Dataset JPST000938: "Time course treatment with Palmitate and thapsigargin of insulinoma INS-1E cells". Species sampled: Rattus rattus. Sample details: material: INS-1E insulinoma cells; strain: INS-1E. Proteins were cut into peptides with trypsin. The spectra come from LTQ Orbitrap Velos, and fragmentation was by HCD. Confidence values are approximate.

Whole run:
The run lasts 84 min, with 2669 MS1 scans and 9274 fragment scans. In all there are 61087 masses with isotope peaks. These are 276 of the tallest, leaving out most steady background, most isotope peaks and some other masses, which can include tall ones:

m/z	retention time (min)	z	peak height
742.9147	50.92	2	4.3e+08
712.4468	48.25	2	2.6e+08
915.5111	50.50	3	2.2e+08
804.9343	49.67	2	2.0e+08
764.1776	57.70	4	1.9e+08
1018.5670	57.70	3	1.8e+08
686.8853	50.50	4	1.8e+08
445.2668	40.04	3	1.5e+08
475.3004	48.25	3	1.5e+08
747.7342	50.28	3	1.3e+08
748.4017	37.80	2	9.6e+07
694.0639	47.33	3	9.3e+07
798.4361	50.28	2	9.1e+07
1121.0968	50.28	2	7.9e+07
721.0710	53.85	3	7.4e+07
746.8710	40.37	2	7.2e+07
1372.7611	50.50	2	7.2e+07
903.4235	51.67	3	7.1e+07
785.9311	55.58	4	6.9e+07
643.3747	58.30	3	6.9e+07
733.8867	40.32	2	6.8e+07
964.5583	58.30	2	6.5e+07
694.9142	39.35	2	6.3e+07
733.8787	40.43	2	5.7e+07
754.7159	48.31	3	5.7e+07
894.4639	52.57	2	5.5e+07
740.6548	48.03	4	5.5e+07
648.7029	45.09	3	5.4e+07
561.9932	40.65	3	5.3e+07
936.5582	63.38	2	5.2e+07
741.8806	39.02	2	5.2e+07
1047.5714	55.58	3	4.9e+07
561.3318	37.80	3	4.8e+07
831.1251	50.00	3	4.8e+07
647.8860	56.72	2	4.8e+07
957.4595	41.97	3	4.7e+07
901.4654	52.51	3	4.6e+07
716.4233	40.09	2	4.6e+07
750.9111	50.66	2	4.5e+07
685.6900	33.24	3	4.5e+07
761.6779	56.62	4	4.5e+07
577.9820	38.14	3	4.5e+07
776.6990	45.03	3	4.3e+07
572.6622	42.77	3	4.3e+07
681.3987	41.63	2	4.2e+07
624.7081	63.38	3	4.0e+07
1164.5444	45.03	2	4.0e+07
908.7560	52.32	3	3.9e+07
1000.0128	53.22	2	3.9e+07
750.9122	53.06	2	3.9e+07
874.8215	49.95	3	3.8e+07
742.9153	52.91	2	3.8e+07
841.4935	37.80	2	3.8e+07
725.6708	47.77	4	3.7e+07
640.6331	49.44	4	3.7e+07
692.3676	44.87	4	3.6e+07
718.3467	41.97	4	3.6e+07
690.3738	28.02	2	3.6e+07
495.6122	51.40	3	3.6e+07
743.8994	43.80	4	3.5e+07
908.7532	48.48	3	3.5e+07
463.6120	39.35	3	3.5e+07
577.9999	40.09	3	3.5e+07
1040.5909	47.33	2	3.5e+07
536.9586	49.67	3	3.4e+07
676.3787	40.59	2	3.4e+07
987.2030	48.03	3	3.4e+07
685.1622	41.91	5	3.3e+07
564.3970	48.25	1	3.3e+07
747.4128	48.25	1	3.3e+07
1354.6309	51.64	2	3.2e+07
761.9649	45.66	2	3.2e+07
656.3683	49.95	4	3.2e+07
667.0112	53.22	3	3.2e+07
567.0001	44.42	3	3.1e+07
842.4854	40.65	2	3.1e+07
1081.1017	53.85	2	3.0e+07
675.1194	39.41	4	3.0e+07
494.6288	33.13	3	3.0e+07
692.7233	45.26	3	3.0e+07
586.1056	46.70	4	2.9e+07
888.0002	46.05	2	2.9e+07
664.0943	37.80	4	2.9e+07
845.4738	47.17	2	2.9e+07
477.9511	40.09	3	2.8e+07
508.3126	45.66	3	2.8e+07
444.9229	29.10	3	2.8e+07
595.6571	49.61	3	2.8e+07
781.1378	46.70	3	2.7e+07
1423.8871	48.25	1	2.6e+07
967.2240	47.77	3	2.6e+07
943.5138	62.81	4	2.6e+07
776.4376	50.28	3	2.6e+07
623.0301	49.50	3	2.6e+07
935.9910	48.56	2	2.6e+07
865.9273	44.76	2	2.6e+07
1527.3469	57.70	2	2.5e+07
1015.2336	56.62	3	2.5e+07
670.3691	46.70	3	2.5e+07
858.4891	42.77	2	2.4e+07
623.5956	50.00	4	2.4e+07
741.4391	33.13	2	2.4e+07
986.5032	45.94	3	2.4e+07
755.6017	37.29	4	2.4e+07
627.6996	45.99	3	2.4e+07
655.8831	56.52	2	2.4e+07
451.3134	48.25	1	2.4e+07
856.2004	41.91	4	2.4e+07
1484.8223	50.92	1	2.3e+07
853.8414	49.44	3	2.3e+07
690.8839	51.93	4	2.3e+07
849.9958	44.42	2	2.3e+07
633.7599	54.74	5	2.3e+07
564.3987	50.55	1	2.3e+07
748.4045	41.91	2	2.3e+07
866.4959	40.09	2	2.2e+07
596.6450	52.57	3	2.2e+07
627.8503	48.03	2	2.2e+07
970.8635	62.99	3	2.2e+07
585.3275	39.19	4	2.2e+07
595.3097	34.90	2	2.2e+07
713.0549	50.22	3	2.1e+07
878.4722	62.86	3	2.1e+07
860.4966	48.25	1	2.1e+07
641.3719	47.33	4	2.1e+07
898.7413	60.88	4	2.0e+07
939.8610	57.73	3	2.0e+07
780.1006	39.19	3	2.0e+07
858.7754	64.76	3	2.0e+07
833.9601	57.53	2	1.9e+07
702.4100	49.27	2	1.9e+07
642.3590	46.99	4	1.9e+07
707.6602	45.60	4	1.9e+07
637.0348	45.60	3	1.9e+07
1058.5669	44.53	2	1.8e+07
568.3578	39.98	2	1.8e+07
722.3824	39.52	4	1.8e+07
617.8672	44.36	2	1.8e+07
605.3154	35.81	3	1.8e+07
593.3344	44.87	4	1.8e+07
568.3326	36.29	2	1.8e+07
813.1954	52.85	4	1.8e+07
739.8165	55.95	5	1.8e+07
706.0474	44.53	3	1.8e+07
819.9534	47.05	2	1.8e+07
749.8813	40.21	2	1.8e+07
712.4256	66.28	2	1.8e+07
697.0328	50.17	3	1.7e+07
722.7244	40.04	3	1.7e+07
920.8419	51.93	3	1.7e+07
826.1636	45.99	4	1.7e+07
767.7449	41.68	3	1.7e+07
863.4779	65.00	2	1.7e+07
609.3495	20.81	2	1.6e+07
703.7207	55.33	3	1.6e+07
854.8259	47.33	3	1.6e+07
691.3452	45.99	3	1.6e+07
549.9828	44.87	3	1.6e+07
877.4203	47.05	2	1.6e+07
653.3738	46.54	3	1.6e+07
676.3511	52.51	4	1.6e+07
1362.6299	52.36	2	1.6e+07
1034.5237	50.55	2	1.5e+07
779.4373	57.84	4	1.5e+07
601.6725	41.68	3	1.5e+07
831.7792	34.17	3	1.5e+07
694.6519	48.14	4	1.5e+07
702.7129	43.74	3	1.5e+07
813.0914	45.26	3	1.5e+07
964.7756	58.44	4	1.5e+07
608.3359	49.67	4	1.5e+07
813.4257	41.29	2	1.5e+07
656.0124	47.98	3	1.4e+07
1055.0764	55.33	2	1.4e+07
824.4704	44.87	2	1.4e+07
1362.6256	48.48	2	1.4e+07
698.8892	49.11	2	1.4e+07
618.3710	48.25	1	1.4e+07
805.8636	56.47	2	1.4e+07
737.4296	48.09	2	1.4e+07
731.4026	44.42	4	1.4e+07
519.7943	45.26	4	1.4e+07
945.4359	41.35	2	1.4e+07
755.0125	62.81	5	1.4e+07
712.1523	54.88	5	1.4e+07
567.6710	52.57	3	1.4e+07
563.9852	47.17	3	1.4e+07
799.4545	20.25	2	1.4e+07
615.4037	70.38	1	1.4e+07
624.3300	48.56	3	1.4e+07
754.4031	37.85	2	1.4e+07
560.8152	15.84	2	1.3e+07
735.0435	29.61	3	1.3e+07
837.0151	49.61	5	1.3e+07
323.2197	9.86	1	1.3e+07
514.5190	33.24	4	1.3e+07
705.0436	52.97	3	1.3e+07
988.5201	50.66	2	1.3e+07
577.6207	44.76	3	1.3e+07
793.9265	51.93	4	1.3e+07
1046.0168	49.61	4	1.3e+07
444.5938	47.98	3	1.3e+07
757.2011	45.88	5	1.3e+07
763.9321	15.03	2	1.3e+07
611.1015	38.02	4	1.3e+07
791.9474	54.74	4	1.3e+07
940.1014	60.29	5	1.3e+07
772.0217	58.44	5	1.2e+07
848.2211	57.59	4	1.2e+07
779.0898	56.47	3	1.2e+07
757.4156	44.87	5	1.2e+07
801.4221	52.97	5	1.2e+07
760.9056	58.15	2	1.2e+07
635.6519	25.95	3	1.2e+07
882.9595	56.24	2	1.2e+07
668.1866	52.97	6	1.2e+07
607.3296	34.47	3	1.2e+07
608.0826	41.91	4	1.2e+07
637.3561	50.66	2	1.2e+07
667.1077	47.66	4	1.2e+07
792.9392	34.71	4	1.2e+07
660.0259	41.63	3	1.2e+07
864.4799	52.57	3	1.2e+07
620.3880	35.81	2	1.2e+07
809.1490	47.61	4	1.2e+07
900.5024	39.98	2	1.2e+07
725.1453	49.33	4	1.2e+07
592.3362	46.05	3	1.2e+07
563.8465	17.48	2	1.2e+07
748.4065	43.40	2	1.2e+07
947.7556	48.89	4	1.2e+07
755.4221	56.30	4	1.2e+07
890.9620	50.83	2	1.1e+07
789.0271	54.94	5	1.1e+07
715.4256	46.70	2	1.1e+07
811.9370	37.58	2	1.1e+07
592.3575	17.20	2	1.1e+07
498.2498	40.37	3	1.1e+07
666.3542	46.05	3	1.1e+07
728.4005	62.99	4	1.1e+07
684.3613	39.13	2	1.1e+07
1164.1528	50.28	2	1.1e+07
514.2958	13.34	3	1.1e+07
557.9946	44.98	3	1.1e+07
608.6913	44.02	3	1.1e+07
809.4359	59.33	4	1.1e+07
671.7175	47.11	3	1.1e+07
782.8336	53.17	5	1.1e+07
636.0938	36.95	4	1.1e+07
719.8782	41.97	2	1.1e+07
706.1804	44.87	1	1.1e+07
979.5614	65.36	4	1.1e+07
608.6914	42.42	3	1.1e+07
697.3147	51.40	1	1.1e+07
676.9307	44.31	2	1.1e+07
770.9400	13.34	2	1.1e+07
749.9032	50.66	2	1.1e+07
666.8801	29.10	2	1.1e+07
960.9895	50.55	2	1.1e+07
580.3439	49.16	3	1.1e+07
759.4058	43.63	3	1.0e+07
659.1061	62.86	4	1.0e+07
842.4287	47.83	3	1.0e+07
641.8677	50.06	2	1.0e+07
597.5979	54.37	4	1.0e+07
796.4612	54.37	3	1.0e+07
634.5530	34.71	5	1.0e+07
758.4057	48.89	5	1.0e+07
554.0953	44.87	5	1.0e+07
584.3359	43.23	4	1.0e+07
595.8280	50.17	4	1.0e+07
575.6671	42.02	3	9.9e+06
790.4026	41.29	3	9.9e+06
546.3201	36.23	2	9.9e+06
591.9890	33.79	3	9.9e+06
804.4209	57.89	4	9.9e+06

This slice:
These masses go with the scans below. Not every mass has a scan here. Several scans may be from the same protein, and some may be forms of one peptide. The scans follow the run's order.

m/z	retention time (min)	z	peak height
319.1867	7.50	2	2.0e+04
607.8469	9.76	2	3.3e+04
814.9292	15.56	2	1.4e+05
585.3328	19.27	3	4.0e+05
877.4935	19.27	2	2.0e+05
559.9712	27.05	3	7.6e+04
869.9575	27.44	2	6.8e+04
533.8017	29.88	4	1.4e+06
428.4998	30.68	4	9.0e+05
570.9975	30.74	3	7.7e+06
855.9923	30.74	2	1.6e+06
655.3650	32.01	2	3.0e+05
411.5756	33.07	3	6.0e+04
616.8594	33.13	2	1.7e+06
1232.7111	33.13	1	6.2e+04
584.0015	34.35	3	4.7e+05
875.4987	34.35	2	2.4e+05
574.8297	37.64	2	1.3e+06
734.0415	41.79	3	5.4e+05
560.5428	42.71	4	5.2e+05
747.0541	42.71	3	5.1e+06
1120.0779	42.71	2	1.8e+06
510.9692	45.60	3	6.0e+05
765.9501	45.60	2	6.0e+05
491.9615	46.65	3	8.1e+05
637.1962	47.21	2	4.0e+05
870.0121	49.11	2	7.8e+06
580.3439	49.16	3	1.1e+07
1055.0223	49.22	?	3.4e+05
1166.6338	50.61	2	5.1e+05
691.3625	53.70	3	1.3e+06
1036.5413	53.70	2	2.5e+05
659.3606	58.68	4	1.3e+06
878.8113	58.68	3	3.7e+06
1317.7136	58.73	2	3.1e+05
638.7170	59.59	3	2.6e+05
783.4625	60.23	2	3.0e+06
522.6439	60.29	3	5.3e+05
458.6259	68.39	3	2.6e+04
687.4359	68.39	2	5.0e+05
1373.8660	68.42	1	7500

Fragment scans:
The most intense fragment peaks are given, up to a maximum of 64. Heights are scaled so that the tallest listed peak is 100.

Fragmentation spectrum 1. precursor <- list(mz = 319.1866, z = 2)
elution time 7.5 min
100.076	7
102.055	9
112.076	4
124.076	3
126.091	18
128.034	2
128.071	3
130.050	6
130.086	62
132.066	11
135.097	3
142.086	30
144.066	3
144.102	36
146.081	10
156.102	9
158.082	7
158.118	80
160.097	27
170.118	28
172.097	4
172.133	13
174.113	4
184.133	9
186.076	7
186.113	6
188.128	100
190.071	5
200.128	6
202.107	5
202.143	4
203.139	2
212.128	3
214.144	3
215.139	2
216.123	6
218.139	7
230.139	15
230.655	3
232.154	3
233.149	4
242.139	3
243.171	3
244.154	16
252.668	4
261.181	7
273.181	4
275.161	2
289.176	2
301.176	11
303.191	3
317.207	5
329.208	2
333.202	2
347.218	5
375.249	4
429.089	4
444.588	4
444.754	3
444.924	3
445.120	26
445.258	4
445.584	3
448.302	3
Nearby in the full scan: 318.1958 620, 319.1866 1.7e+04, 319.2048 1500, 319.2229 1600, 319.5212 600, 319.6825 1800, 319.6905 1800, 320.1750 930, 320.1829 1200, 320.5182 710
Interpretation: unassigned

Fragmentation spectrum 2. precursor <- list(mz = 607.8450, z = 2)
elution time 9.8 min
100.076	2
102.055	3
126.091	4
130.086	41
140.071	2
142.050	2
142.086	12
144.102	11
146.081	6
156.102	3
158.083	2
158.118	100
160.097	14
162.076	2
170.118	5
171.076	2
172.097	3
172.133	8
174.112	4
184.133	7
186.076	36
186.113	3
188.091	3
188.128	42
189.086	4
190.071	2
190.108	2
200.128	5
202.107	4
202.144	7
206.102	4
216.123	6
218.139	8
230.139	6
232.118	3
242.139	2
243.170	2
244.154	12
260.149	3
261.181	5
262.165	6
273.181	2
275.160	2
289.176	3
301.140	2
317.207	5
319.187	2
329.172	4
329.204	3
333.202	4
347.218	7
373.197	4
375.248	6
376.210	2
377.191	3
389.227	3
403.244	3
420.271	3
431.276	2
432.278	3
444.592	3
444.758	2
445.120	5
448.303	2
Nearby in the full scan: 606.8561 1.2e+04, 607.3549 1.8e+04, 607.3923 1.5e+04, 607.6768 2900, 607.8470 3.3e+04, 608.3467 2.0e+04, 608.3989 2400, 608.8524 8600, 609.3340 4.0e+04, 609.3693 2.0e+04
Interpretation: no peptide assigned

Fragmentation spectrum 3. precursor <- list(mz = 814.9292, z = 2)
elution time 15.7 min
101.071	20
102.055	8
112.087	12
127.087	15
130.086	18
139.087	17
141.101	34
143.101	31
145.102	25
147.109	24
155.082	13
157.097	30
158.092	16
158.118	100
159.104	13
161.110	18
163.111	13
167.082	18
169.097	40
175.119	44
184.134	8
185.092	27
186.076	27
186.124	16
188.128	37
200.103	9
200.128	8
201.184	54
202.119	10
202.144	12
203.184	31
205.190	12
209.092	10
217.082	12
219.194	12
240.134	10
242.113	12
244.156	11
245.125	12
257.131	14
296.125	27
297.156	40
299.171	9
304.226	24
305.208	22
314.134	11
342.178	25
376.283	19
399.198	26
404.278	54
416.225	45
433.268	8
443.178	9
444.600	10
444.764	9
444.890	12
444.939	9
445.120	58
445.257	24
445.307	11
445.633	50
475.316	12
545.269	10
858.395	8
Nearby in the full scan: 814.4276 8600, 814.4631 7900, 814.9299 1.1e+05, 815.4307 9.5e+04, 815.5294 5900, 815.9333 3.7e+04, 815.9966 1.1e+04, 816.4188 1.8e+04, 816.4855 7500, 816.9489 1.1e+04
Interpretation: [iTRAQ8plex]-VAPAQPSEEGPSR - 99%
Protein: Eukaryotic translation initiation factor 4B (Eif4b, Q5RKG9, Rattus norvegicus)
Matched peaks:
mz,ion
101.071,Q immonium
102.055,E immonium
112.087,R-NH3 immonium
158.092,y1-NH3
175.119,y1
245.125,y2-NH3
305.208,intact tag
342.178,y3-NH3
376.283,a1
399.198,y4-NH3
404.278,b1
416.225,y4
475.316,b2
545.269,y5
858.395,y8

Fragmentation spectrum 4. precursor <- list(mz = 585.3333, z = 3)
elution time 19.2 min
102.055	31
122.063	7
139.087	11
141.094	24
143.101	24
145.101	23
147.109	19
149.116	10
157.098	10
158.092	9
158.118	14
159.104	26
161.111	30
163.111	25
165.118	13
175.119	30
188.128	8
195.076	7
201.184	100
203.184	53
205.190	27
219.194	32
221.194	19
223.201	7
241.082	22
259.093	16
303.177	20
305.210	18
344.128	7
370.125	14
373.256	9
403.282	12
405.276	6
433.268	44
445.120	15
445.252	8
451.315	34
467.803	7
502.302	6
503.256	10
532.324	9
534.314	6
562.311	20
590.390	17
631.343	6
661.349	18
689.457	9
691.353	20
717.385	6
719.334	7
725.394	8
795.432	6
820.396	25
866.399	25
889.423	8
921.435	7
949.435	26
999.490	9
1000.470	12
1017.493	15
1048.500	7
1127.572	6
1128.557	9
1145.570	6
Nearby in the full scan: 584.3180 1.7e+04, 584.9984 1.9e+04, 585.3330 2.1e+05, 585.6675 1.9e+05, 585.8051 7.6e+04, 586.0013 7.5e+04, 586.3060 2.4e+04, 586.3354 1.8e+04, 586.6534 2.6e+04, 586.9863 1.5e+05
Interpretation: [iTRAQ8plex]-QEEEEVVRK[iTRAQ8plex] - 99%
Protein: YTH domain-containing family protein (Ythdf1, F7F2Q6, Rattus norvegicus)
Matched peaks:
mz,ion
102.055,E immonium
305.210,intact tag
403.282,y4++
405.276,a1
433.268,b1
451.315,y1
467.803,y5++
532.324,y6++
534.314,a2
562.311,b2
590.390,y2-NH3
689.457,y3-NH3
691.353,b3
820.396,b4
921.435,a5
949.435,b5
1048.500,b6

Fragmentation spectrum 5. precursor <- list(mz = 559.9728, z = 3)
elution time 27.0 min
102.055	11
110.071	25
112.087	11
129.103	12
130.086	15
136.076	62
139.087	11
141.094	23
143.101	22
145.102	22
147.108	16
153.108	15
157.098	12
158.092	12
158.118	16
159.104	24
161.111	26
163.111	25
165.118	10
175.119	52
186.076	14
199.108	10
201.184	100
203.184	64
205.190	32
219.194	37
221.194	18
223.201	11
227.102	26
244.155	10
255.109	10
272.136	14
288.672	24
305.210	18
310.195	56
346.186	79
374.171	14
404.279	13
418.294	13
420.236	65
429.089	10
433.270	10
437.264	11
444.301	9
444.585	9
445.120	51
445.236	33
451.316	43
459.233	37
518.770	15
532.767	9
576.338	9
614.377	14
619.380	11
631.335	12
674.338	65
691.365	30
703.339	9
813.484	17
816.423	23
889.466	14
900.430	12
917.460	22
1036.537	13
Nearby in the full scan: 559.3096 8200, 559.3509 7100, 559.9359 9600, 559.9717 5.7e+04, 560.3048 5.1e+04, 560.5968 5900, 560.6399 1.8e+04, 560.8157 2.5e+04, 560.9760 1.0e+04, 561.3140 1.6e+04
Interpretation: [iTRAQ8plex]-DRDPEFYK[iTRAQ8plex] - 99%
Protein: NOC2-like nucleolar associated transcriptional repressor (Noc2l, E9PTF3, Rattus norvegicus)
Matched peaks:
mz,ion
102.055,E immonium
112.087,R-NH3 immonium
136.076,Y immonium
288.672,b2++
305.210,intact tag
346.186,b3++
374.171,internal-PEF
420.236,b1
451.316,y1
459.233,b5++
532.767,b6++
576.338,b2
614.377,y2
674.338,b3-NH3
691.365,b3
889.466,a5
900.430,b5-NH3
917.460,b5

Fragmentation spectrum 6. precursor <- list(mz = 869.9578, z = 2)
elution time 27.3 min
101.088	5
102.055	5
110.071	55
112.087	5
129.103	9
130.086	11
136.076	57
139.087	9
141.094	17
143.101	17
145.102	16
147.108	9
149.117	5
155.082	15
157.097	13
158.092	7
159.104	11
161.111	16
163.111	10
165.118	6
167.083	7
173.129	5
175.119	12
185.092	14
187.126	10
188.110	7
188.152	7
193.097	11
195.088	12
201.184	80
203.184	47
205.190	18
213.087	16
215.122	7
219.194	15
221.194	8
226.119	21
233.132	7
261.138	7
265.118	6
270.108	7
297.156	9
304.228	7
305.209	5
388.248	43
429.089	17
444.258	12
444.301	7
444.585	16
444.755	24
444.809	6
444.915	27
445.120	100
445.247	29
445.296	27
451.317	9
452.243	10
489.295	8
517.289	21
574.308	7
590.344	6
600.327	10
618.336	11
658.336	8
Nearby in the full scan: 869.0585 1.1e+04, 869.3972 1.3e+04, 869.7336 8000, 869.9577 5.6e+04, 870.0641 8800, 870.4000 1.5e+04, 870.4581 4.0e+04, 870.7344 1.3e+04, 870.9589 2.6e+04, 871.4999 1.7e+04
Interpretation: unidentified

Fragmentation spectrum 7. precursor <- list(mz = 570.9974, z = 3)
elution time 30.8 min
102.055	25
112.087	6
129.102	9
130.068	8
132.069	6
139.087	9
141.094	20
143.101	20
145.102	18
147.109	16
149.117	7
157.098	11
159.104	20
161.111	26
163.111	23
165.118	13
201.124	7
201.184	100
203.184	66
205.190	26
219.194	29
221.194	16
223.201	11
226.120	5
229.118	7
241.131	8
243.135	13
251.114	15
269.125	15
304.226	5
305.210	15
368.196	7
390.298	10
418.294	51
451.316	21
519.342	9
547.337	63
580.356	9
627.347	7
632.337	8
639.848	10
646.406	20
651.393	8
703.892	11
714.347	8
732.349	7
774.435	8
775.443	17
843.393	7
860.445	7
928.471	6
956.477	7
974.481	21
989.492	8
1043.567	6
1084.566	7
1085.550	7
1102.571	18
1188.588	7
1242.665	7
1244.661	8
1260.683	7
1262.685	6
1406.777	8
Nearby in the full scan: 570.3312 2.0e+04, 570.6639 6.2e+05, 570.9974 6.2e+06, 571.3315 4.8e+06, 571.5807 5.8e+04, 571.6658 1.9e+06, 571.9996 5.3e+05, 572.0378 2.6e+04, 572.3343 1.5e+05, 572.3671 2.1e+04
Interpretation: [iTRAQ8plex]-LEVEREAEK[iTRAQ8plex] - 99%
Protein: Leucine-rich repeat-containing protein 59 (Lrrc59, Q5RJR8, Rattus norvegicus)
Matched peaks:
mz,ion
102.055,E immonium
112.087,R-NH3 immonium
305.210,intact tag
390.298,a1
418.294,b1
451.316,y1
519.342,a2
547.337,b2
580.356,y2
646.406,b3
651.393,y3
775.443,b4
1043.567,b6-NH3
1242.665,b8-H2O

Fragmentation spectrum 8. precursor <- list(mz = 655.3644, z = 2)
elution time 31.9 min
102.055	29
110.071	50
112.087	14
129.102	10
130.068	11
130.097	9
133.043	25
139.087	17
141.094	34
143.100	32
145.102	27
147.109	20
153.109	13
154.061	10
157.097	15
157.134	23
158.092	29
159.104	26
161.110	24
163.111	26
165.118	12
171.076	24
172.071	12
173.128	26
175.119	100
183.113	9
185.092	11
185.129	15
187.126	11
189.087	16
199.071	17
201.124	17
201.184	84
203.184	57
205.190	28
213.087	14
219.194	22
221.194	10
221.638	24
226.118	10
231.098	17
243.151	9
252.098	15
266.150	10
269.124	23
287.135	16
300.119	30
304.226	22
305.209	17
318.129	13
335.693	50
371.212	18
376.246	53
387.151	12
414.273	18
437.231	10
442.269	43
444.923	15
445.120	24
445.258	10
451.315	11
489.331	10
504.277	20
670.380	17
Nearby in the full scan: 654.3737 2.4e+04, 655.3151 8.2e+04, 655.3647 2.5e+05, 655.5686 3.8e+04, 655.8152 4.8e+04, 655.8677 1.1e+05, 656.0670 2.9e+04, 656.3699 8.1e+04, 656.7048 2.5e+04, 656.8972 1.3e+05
Interpretation: [iTRAQ8plex]-ALSTESIER - 99%
Protein: [Pyruvate dehydrogenase (acetyl-transferring)] kinase isozyme 1, mitochondrial (Pdk1, Q63065, Rattus norvegicus)
Matched peaks:
mz,ion
102.055,E immonium
112.087,R-NH3 immonium
158.092,y1-NH3
175.119,y1
287.135,y2-NH3
305.209,intact tag
376.246,b1
489.331,b2
504.277,y4

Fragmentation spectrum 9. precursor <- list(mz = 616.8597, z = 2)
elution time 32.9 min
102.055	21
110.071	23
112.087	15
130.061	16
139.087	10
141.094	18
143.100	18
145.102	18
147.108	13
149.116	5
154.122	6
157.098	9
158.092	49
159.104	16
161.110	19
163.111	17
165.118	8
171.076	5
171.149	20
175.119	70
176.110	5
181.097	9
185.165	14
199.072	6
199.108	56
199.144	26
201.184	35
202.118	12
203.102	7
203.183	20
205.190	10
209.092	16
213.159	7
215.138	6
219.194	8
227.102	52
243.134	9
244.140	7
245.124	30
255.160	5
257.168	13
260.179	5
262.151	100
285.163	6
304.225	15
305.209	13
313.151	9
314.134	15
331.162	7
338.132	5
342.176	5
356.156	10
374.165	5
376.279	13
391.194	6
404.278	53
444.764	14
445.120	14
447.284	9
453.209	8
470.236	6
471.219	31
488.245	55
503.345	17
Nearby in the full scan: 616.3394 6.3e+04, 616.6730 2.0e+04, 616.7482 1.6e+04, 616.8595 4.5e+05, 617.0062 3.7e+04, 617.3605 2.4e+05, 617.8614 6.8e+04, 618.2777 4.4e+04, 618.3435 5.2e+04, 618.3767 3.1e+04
Interpretation: [iTRAQ8plex]-VVLEPESR - 90%
Protein: RNA binding motif protein 27 (Rbm27, A0ABK0L4J7, Rattus norvegicus)
Matched peaks:
mz,ion
102.055,E immonium
112.087,R-NH3 immonium
158.092,y1-NH3
175.119,y1
244.140,y2-H2O
245.124,y2-NH3
262.151,y2
305.209,intact tag
314.134,internal-PES
374.165,y3-NH3
391.194,y3
404.278,b1
470.236,y4-H2O
471.219,y4-NH3
488.245,y4
503.345,b2

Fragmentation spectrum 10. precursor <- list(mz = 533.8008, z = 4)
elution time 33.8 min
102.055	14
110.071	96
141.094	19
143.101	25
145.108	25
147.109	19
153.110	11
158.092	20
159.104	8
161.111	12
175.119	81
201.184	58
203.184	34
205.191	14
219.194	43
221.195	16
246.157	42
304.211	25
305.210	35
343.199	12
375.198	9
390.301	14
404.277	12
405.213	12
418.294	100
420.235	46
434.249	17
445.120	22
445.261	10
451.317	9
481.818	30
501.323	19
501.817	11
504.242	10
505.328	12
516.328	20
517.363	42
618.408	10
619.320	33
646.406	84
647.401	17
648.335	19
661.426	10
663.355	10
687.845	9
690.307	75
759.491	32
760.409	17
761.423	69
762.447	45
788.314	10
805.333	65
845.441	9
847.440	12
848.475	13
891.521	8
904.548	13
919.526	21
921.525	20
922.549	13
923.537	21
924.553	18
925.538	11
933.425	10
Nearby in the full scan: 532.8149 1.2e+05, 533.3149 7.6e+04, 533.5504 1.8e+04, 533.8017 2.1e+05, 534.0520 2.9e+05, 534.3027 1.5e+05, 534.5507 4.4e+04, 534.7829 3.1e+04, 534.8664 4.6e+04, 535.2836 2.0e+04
Interpretation: unidentified

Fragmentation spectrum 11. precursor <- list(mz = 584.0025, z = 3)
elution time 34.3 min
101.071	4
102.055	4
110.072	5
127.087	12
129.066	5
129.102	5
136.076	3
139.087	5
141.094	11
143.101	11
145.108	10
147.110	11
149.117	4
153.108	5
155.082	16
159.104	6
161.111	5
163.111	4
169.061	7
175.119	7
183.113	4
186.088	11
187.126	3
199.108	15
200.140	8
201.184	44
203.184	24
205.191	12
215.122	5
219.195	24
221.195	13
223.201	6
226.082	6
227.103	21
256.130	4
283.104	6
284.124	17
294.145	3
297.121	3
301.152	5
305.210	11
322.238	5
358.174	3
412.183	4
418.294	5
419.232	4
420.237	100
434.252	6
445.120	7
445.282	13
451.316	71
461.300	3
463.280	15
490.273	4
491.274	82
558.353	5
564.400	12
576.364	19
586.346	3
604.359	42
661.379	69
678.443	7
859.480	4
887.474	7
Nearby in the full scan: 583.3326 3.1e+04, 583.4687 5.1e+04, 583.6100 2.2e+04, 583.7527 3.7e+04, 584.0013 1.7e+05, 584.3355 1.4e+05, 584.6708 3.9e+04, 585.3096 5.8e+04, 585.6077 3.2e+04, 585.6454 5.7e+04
Interpretation: [iTRAQ8plex]-DALGPEGQNIK[iTRAQ8plex] - 99%
Protein: Pyruvate kinase PKLR (Pklr, P12928, Rattus norvegicus)
Matched peaks:
mz,ion
101.071,Q immonium
102.055,E immonium
127.087,internal-GP-CO
155.082,internal-GP
186.088,internal-GQ
199.108,internal-PE-CO
227.103,internal-PE
284.124,internal-GPE
305.210,intact tag
412.183,internal-PEGQ
420.237,b1
451.316,y1
463.280,a2
491.274,b2
564.400,y2
576.364,a3
586.346,b3-H2O
604.359,b3
661.379,b4
678.443,y3
859.480,a6
887.474,b6

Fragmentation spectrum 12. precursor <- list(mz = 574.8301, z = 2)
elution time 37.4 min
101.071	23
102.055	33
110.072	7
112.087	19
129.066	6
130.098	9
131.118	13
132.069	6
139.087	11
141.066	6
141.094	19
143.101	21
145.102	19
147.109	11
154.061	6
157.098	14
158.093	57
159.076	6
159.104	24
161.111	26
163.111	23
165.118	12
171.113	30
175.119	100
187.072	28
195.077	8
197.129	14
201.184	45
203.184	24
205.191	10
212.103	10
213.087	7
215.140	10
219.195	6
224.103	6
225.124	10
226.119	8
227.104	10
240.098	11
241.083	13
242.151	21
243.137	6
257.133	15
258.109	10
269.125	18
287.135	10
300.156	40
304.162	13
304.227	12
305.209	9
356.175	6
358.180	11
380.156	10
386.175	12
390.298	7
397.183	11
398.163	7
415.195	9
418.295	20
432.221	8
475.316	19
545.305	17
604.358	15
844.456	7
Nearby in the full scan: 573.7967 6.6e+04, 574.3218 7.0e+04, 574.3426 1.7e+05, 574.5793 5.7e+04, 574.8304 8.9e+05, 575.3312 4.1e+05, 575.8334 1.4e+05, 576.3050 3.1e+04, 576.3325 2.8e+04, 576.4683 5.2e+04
Interpretation: [iTRAQ8plex]-LGELQER - 99%
Protein: Golgin subfamily A member 2 (Golga2, Q62839, Rattus norvegicus) (or a close relative)
Matched peaks:
mz,ion
101.071,Q immonium
102.055,E immonium
112.087,R-NH3 immonium
158.093,y1-NH3
175.119,y1
287.135,y2-NH3
300.156,internal-GEL
304.162,y2
305.209,intact tag
390.298,a1
415.195,y3-NH3
418.295,b1
432.221,y3
475.316,b2
545.305,y4
604.358,b3

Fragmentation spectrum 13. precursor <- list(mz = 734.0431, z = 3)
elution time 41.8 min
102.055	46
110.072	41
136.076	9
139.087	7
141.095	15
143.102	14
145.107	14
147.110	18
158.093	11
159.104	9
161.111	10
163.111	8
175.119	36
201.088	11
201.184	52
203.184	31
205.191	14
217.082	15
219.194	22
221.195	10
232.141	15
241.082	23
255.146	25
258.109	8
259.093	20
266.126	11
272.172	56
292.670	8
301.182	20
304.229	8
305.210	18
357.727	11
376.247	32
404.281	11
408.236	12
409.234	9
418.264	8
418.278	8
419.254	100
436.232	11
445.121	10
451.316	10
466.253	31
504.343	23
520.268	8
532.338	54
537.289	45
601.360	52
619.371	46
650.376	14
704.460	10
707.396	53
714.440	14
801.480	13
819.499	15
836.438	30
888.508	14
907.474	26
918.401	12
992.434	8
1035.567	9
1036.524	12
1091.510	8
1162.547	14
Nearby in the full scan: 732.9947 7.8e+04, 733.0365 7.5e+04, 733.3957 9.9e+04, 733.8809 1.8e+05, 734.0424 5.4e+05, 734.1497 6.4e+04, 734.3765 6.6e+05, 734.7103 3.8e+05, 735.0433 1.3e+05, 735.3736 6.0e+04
Interpretation: [iTRAQ8plex]-NISLSSEEEAEGLAGHPR - 99%
Protein: Rab-like protein 6 (Rabl6, A6JT87, Rattus norvegicus)
Matched peaks:
mz,ion
102.055,E immonium
110.072,H immonium
158.093,y1-NH3
175.119,y1
201.088,internal-EA
217.082,internal-SE
241.082,internal-EE-H2O
255.146,y2-NH3
258.109,internal-AEG
259.093,internal-EE
266.126,internal-AGH
272.172,y2
305.210,intact tag
409.234,y3
419.254,b1
466.253,y4
504.343,a2
520.268,y5-NH3
532.338,b2
537.289,y5
601.360,b3-H2O
619.371,b3
650.376,y6
707.396,y7
714.440,b4-H2O
801.480,b5-H2O
819.499,b5
836.438,y8
888.508,b6-H2O
907.474,y9
1035.567,b7
1036.524,y10

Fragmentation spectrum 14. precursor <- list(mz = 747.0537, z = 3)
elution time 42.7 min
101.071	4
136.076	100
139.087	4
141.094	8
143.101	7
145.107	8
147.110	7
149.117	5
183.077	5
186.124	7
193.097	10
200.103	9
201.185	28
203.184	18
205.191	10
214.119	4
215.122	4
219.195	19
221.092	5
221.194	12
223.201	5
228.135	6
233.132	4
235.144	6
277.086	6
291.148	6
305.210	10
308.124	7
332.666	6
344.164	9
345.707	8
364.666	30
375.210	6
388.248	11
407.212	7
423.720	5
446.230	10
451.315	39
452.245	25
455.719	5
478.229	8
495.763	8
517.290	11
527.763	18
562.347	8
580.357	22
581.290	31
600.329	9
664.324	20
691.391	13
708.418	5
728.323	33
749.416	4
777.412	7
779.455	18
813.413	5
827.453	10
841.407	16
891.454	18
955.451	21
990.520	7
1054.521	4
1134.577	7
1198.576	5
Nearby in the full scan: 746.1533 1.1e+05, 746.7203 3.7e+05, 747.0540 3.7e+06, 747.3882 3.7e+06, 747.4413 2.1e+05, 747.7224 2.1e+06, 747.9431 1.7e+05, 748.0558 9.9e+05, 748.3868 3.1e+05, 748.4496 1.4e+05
Interpretation: [iTRAQ8plex]-M[Oxidation]EM[Oxidation]INVSGYVAQEK[iTRAQ8plex] - 99%
Protein: Lon protease homolog, mitochondrial (Lonp1, Q924S5, Rattus norvegicus)
Matched peaks:
mz,ion
101.071,Q immonium
136.076,Y immonium
186.124,internal-NV-CO
193.097,internal-GY-CO
200.103,internal-AQ
214.119,internal-NV
221.092,internal-GY
228.135,internal-IN
277.086,internal-EM[Oxidation]
305.210,intact tag
308.124,internal-SGY
345.707,y3-H2O++
451.315,y1
452.245,b1
517.290,b2-CH4SO
562.347,y2-H2O
580.357,y2
581.290,b2
664.324,b3-CH4SO
691.391,y3-NH3
708.418,y3
728.323,b3
777.412,b4-CH4SO
779.455,y4
813.413,a4
841.407,b4
891.454,b5-CH4SO
955.451,b5
990.520,b6-CH4SO
1054.521,b6
1134.577,b8-CH4SO
1198.576,b8

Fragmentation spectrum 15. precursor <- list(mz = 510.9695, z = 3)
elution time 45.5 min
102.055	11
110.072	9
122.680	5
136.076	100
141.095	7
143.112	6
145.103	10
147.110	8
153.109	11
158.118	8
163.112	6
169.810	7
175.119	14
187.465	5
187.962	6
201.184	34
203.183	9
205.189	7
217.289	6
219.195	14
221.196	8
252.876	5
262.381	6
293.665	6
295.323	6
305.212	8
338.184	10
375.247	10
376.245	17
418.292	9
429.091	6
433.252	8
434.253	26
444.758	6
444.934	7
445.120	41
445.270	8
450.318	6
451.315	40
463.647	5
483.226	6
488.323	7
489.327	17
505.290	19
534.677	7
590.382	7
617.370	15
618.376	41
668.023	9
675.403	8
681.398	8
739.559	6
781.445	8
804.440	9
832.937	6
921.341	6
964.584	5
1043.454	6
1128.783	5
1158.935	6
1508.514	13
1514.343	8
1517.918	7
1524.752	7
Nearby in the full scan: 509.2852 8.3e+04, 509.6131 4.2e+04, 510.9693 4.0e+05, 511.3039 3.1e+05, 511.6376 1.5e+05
Interpretation: [iTRAQ8plex]-EALGEYLK[iTRAQ8plex] - 99%
Protein: Activator of HSP90 ATPase homolog 2 (Ahsa2, A0A8I6ACS3, Rattus norvegicus)
Matched peaks:
mz,ion
102.055,E immonium
136.076,Y immonium
305.212,intact tag
434.253,b1
451.315,y1
505.290,b2
590.382,a3
618.376,b3
675.403,b4
804.440,b5

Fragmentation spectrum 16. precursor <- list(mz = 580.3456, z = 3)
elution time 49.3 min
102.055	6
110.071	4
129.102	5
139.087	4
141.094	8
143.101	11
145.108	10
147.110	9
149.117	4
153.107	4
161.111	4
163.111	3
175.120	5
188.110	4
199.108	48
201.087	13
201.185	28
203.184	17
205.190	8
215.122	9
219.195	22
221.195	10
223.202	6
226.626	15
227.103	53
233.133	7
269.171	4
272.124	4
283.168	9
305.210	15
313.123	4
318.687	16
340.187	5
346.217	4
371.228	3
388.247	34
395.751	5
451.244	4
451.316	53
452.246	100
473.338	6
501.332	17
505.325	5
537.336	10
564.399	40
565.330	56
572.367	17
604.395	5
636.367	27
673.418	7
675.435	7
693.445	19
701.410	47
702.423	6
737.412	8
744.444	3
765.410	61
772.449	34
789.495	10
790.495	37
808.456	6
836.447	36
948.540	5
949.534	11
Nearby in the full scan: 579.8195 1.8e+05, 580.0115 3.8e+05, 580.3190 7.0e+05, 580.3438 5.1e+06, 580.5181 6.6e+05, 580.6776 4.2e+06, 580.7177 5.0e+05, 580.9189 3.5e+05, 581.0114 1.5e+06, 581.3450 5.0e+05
Interpretation: [iTRAQ8plex]-M[Oxidation]IAEAIPELK[iTRAQ8plex] - 99%
Protein: Malate dehydrogenase, mitochondrial (Mdh2, P04636, Rattus norvegicus)
Matched peaks:
mz,ion
102.055,E immonium
199.108,internal-PE-CO
201.087,internal-AE
227.103,internal-PE
272.124,internal-AEA
305.210,intact tag
340.187,internal-IPE
395.751,y4++
451.316,y1
452.246,b1
501.332,b2-CH4SO
537.336,a2
564.399,y2
565.330,b2
572.367,b3-CH4SO
636.367,b3
675.435,y3-H2O
693.445,y3
701.410,b4-CH4SO
702.423,b4-CH4SO isotope
737.412,a4
765.410,b4
772.449,b5-CH4SO
790.495,y4
808.456,a5
836.447,b5
949.534,b6

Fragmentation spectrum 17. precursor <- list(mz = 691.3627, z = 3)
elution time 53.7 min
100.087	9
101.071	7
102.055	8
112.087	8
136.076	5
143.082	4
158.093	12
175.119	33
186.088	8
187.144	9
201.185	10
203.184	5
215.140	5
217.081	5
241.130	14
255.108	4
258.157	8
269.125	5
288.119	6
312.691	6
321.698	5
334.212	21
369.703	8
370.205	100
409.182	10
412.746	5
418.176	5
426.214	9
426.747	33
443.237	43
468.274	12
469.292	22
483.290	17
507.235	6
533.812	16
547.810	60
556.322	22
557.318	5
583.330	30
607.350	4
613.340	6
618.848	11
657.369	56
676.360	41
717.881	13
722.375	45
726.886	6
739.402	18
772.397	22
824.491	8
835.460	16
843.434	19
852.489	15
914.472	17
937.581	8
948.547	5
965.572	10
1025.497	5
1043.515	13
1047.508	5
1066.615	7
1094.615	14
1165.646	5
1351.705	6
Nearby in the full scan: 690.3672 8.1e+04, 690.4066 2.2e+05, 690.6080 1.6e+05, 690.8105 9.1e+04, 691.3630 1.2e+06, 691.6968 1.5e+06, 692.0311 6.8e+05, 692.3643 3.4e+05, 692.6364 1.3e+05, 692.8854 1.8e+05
Interpretation: [iTRAQ8plex]-YRDLIEAADTIGQM[Oxidation]R - 99%
Protein: Conserved oligomeric Golgi complex subunit 1 (Cog1, A0A8I6AFV4, Rattus norvegicus)
Matched peaks:
mz,ion
101.071,Q immonium
102.055,E immonium
112.087,R-NH3 immonium
136.076,Y immonium
143.082,internal-AA
158.093,y1-NH3
175.119,y1
186.088,internal-GQ
187.144,internal-TI-CO
215.140,internal-TI
217.081,internal-DT
258.157,y2-CH4SO
288.119,internal-ADT
312.691,b2++
370.205,b3++
426.747,b4++
443.237,y4-CH4SO
468.274,b1
483.290,b5++
507.235,y4
547.810,b6++
556.322,y5-CH4SO
557.318,y5-CH4SO isotope
583.330,b7++
607.350,b2-NH3
618.848,b8++
657.369,y6-CH4SO
676.360,b9++
717.881,b10-H2O++
722.375,b3-NH3
726.886,b10++
739.402,b3
772.397,y7-CH4SO
824.491,a4
835.460,b4-NH3
843.434,y8-CH4SO
852.489,b4
914.472,y9-CH4SO
937.581,a5
948.547,b5-NH3
965.572,b5
1043.515,y10-CH4SO
1066.615,a6
1094.615,b6
1165.646,b7
1351.705,b9

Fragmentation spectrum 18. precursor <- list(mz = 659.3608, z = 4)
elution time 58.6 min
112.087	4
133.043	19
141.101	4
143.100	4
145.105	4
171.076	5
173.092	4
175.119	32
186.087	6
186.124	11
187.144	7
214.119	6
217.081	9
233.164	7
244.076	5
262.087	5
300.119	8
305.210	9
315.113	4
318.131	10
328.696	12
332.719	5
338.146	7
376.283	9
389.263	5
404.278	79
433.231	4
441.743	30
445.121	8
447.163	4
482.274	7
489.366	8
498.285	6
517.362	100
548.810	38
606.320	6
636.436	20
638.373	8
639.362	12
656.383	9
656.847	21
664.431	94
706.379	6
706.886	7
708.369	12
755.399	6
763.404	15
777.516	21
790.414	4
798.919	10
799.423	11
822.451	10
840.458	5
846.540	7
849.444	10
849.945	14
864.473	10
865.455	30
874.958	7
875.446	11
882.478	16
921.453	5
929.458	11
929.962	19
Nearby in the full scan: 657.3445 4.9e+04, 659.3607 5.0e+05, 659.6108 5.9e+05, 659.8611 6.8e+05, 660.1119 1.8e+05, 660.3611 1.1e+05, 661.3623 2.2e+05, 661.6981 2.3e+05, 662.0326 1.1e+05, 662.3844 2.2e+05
Interpretation: [iTRAQ8plex]-VLFIC[Carbamidomethyl]TANVTDTIPEPLRDR - 99%
Protein: Lon protease homolog, mitochondrial (Lonp1, Q924S5, Rattus norvegicus)
Matched peaks:
mz,ion
112.087,R-NH3 immonium
133.043,C(cam) immonium
173.092,internal-TA
175.119,y1
186.087,internal-AN
186.124,internal-NV-CO
214.119,internal-NV
217.081,internal-TD
244.076,internal-C[Carbamidomethyl]T-H2O
262.087,internal-C[Carbamidomethyl]T
300.119,internal-TDT-H2O
305.210,intact tag
318.131,internal-TDT
328.696,y5++
376.283,a1
404.278,b1
433.231,y7-NH3++
441.743,y7++
447.163,internal-C[Carbamidomethyl]TAN
482.274,internal-PLRD
489.366,a2
498.285,y8++
517.362,b2
548.810,y9++
606.320,y10++
636.436,a3
638.373,y5-H2O
639.362,y5-NH3
656.383,y5
656.847,y11++
664.431,b3
706.379,y12++
706.886,y12++ isotope
708.369,internal-PEPLRD
763.404,y13++
777.516,b4
790.414,y14-NH3++
798.919,y14++
799.423,y14++ isotope
849.444,y15++
849.945,y15++ isotope
864.473,y7-H2O
865.455,y7-NH3
882.478,y7
929.458,y16++
929.962,y16++ isotope

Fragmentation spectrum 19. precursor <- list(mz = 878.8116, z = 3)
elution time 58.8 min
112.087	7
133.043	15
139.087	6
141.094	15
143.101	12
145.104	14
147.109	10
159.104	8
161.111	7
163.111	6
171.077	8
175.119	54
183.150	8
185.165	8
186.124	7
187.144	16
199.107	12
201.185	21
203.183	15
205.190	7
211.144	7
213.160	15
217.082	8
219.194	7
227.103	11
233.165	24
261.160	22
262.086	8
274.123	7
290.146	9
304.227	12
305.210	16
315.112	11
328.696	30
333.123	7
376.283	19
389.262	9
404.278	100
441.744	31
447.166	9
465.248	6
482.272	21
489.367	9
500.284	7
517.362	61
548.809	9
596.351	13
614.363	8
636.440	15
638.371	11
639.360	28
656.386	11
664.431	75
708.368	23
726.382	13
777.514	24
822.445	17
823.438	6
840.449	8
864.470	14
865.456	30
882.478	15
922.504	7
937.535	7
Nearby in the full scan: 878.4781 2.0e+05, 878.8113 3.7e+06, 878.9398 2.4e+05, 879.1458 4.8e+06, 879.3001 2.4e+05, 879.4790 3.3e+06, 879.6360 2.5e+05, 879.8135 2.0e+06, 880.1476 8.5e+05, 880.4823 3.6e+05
Same neutral mass as scan 18, at another charge and at about the same time. The peaks in common include scan 18's b3, b4, y1, y5, y5++, y7, y7++ and y9++.
Interpretation: [iTRAQ8plex]-VLFIC[Carbamidomethyl]TANVTDTIPEPLRDR - 99%
Protein: Lon protease homolog, mitochondrial (Lonp1, Q924S5, Rattus norvegicus)
Matched peaks:
mz,ion
112.087,R-NH3 immonium
133.043,C(cam) immonium
175.119,y1
183.150,internal-IP-CO
199.107,internal-PE-CO
211.144,internal-IP
217.082,internal-TD
227.103,internal-PE
233.165,internal-LF-CO
261.160,internal-LF
262.086,internal-C[Carbamidomethyl]T
274.123,internal-IC[Carbamidomethyl]
290.146,y2
305.210,intact tag
315.112,internal-C[Carbamidomethyl]TA-H2O
328.696,y5++
333.123,internal-C[Carbamidomethyl]TA
376.283,a1
404.278,b1
441.744,y7++
447.166,internal-C[Carbamidomethyl]TAN
482.272,internal-PLRD
489.367,a2
517.362,b2
548.809,y9++
636.440,a3
638.371,y5-H2O
639.360,y5-NH3
656.386,y5
664.431,b3
708.368,internal-PEPLRD
777.514,b4
840.449,y15-H2O++
864.470,y7-H2O
865.456,y7-NH3
882.478,y7
937.535,b5

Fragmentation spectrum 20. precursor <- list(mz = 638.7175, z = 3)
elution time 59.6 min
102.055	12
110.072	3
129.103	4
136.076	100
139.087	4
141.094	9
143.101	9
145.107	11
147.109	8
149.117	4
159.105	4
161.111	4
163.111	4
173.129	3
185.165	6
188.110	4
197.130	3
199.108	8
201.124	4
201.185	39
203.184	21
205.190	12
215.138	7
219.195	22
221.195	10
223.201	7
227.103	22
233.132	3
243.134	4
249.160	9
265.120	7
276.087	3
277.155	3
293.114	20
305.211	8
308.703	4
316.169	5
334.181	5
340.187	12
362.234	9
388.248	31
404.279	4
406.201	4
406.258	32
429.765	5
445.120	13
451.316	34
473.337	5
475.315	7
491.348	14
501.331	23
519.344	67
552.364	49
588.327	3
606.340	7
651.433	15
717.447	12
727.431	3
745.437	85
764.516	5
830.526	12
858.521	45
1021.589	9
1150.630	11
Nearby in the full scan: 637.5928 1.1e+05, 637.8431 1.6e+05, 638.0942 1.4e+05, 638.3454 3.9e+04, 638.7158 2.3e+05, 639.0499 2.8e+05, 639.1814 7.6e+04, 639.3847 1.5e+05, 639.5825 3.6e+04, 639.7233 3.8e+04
Interpretation: [iTRAQ8plex]-TLPELYELVTK[iTRAQ8plex] - 99%
Protein: Plasma alpha-L-fucosidase (Fuca2, Q6AYS4, Rattus norvegicus)
Matched peaks:
mz,ion
102.055,E immonium
136.076,Y immonium
173.129,internal-VT-CO
199.108,internal-PE-CO
201.124,internal-VT
215.138,internal-EL-CO
227.103,internal-PE
243.134,internal-EL
249.160,internal-LY-CO
265.120,internal-YE-CO
277.155,internal-LY
293.114,internal-YE
305.211,intact tag
340.187,internal-LPE
406.201,internal-ELY
406.258,b1
451.316,y1
491.348,a2
501.331,b2-H2O
519.344,b2
552.364,y2
651.433,y3
717.447,a4
727.431,b4-H2O
745.437,b4
764.516,y4
830.526,a5
858.521,b5
1021.589,b6
1150.630,b7

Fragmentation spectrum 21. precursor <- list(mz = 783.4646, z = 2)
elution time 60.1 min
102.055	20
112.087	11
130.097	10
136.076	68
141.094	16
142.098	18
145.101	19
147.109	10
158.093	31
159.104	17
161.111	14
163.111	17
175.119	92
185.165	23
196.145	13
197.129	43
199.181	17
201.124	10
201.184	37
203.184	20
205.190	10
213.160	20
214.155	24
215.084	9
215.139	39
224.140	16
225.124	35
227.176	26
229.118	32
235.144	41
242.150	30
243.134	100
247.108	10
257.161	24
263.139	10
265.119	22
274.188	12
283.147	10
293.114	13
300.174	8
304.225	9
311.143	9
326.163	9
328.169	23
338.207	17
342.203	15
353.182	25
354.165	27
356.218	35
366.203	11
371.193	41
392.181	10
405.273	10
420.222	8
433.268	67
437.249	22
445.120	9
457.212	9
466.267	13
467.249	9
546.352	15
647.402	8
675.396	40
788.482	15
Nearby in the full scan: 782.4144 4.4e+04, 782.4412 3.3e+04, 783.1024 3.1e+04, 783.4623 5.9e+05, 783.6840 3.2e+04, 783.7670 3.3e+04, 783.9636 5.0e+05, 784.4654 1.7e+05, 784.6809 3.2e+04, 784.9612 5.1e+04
Interpretation: [iTRAQ8plex]-QLELLVEYVR - 99%
Protein: RCG37273, isoform CRA_a (Uqcc1, M0RAB6, Rattus norvegicus)
Matched peaks:
mz,ion
102.055,E immonium
112.087,R-NH3 immonium
136.076,Y immonium
158.093,y1-NH3
175.119,y1
257.161,y2-NH3
274.188,y2
338.207,internal-LEL-H2O
342.203,internal-LVE
356.218,internal-LEL
392.181,internal-VEY
405.273,a1
420.222,y3-NH3
433.268,b1
437.249,y3
546.352,b2
647.402,a3
675.396,b3
788.482,b4

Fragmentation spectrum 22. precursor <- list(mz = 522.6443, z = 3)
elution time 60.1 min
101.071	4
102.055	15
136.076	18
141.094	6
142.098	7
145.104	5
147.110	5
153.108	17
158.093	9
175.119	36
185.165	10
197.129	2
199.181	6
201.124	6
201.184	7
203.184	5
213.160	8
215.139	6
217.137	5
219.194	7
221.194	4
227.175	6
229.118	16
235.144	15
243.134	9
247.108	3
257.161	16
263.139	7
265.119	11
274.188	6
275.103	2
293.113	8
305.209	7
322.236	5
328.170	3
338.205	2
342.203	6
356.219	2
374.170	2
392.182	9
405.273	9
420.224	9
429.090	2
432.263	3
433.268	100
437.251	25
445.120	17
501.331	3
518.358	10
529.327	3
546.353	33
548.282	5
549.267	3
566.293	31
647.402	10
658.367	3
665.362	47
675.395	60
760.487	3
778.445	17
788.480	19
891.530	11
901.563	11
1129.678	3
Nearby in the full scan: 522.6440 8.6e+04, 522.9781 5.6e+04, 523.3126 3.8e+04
The same neutral mass as scan 21, in a different charge state and at about the same time. Shared peaks include that scan's b1, b2, b3, b4, y1, y2 and y3.
Interpretation: [iTRAQ8plex]-QLELLVEYVR - 99%
Protein: RCG37273, isoform CRA_a (Uqcc1, M0RAB6, Rattus norvegicus)
Matched peaks:
mz,ion
101.071,Q immonium
102.055,E immonium
136.076,Y immonium
158.093,y1-NH3
175.119,y1
185.165,internal-LV-CO
199.181,internal-LL-CO
201.124,internal-VE-CO
213.160,internal-LV
215.139,internal-LE-CO
227.175,internal-LL
229.118,internal-VE
235.144,internal-YV-CO
243.134,internal-LE
257.161,y2-NH3
263.139,internal-YV
265.119,internal-EY-CO
274.188,y2
275.103,internal-EY-H2O
293.113,internal-EY
305.209,intact tag
338.205,internal-LEL-H2O
342.203,internal-LVE
356.219,internal-LEL
374.170,internal-VEY-H2O
392.182,internal-VEY
405.273,a1
420.224,y3-NH3
433.268,b1
437.251,y3
518.358,a2
529.327,b2-NH3
546.353,b2
548.282,y4-H2O
549.267,y4-NH3
566.293,y4
647.402,a3
658.367,b3-NH3
665.362,y5
675.395,b3
760.487,a4
778.445,y6
788.480,b4
891.530,y7
901.563,b5
1129.678,b7

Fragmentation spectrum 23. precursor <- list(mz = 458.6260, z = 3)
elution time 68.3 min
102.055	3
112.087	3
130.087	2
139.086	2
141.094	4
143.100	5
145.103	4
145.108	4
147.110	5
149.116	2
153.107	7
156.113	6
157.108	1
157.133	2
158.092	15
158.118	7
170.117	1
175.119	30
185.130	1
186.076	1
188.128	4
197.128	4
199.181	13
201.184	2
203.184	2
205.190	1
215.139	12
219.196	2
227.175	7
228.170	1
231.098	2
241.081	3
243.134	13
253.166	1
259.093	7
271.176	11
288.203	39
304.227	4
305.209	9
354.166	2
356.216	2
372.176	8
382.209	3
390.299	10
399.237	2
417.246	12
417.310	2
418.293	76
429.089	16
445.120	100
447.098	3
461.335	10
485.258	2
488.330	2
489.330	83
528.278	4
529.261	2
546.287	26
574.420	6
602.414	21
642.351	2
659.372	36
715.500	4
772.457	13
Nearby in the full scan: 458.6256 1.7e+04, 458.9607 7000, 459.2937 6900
Interpretation: [iTRAQ8plex]-LAIILEELR - 99%
Protein: Transmembrane and coiled-coil domain family 3 (Tmcc3, A0ABK0LNJ4, Rattus norvegicus)
Matched peaks:
mz,ion
102.055,E immonium
112.087,R-NH3 immonium
157.108,y1-H2O
157.133,internal-AI-CO
158.092,y1-NH3
175.119,y1
185.130,internal-AI
199.181,internal-II-CO
215.139,internal-LE-CO
227.175,internal-II
231.098,internal-EE-CO
241.081,internal-EE-H2O
243.134,internal-LE
259.093,internal-EE
271.176,y2-NH3
288.203,y2
305.209,intact tag
354.166,internal-LEE-H2O
356.216,internal-ILE
372.176,internal-LEE
390.299,a1
399.237,y3-H2O
417.246,y3
418.293,b1
461.335,a2
485.258,internal-ILEE
489.330,b2
528.278,y4-H2O
529.261,y4-NH3
546.287,y4
574.420,a3
602.414,b3
642.351,y5-NH3
659.372,y5
715.500,b4
772.457,y6

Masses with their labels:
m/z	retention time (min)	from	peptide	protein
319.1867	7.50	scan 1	not assigned	-
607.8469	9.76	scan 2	not assigned	-
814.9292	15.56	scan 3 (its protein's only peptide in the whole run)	[iTRAQ8plex]-VAPAQPSEEGPSR	Eif4b (rests on one peptide)
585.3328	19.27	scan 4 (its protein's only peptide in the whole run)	[iTRAQ8plex]-QEEEEVVRK[iTRAQ8plex]	Ythdf1 (rests on one peptide)
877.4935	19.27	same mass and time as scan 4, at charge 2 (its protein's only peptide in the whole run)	[iTRAQ8plex]-QEEEEVVRK[iTRAQ8plex]	Ythdf1 (rests on one peptide)
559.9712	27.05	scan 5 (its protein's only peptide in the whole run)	[iTRAQ8plex]-DRDPEFYK[iTRAQ8plex]	Noc2l (rests on one peptide)
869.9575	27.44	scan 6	not assigned	-
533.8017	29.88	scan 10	not assigned	-
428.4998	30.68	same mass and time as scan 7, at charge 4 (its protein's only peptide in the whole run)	[iTRAQ8plex]-LEVEREAEK[iTRAQ8plex]	Lrrc59 (rests on one peptide)
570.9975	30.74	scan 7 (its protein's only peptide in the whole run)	[iTRAQ8plex]-LEVEREAEK[iTRAQ8plex]	Lrrc59 (rests on one peptide)
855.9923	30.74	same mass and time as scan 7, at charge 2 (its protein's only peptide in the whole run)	[iTRAQ8plex]-LEVEREAEK[iTRAQ8plex]	Lrrc59 (rests on one peptide)
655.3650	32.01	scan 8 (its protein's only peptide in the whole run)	[iTRAQ8plex]-ALSTESIER	Pdk1 (rests on one peptide)
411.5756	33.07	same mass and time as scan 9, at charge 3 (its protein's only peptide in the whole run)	[iTRAQ8plex]-VVLEPESR	Rbm27 (rests on one peptide)
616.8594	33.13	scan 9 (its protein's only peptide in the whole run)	[iTRAQ8plex]-VVLEPESR	Rbm27 (rests on one peptide)
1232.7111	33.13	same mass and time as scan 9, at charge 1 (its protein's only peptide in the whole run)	[iTRAQ8plex]-VVLEPESR	Rbm27 (rests on one peptide)
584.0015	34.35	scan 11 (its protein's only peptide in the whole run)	[iTRAQ8plex]-DALGPEGQNIK[iTRAQ8plex]	Pklr (rests on one peptide)
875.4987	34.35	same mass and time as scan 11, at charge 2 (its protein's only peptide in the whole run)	[iTRAQ8plex]-DALGPEGQNIK[iTRAQ8plex]	Pklr (rests on one peptide)
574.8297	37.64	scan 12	[iTRAQ8plex]-LGELQER	Golga2 (or a close relative)
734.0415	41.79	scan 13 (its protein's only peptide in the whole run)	[iTRAQ8plex]-NISLSSEEEAEGLAGHPR	Rabl6 (rests on one peptide)
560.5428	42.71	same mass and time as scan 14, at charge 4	[iTRAQ8plex]-M[Oxidation]EM[Oxidation]INVSGYVAQEK[iTRAQ8plex]	Lonp1
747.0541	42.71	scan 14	[iTRAQ8plex]-M[Oxidation]EM[Oxidation]INVSGYVAQEK[iTRAQ8plex]	Lonp1
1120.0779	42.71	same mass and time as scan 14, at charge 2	[iTRAQ8plex]-M[Oxidation]EM[Oxidation]INVSGYVAQEK[iTRAQ8plex]	Lonp1
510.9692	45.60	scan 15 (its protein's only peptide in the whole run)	[iTRAQ8plex]-EALGEYLK[iTRAQ8plex]	Ahsa2 (rests on one peptide)
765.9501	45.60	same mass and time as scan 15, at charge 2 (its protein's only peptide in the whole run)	[iTRAQ8plex]-EALGEYLK[iTRAQ8plex]	Ahsa2 (rests on one peptide)
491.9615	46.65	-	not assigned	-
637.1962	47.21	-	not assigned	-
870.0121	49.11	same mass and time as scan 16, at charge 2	[iTRAQ8plex]-M[Oxidation]IAEAIPELK[iTRAQ8plex]	Mdh2
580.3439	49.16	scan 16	[iTRAQ8plex]-M[Oxidation]IAEAIPELK[iTRAQ8plex]	Mdh2
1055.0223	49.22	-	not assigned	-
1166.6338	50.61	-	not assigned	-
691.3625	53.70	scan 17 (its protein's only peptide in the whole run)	[iTRAQ8plex]-YRDLIEAADTIGQM[Oxidation]R	Cog1 (rests on one peptide)
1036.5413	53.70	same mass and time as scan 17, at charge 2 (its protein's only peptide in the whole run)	[iTRAQ8plex]-YRDLIEAADTIGQM[Oxidation]R	Cog1 (rests on one peptide)
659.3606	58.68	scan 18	[iTRAQ8plex]-VLFIC[Carbamidomethyl]TANVTDTIPEPLRDR	Lonp1
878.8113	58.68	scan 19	[iTRAQ8plex]-VLFIC[Carbamidomethyl]TANVTDTIPEPLRDR	Lonp1
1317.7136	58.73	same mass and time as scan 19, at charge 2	[iTRAQ8plex]-VLFIC[Carbamidomethyl]TANVTDTIPEPLRDR	Lonp1
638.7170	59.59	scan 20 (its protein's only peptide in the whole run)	[iTRAQ8plex]-TLPELYELVTK[iTRAQ8plex]	Fuca2 (rests on one peptide)
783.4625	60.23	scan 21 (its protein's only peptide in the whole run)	[iTRAQ8plex]-QLELLVEYVR	Uqcc1 (rests on one peptide)
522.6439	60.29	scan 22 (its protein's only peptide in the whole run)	[iTRAQ8plex]-QLELLVEYVR	Uqcc1 (rests on one peptide)
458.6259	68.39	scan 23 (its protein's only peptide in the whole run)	[iTRAQ8plex]-LAIILEELR	Tmcc3 (rests on one peptide)
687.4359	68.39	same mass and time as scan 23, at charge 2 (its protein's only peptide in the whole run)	[iTRAQ8plex]-LAIILEELR	Tmcc3 (rests on one peptide)
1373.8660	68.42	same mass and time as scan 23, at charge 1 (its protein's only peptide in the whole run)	[iTRAQ8plex]-LAIILEELR	Tmcc3 (rests on one peptide)

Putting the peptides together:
- Scans 14, 18 and 19: 2 peptides of Lon protease homolog, mitochondrial (Lonp1, Q924S5, Rattus norvegicus). These scans cover residues 623-656 of its 950 residues.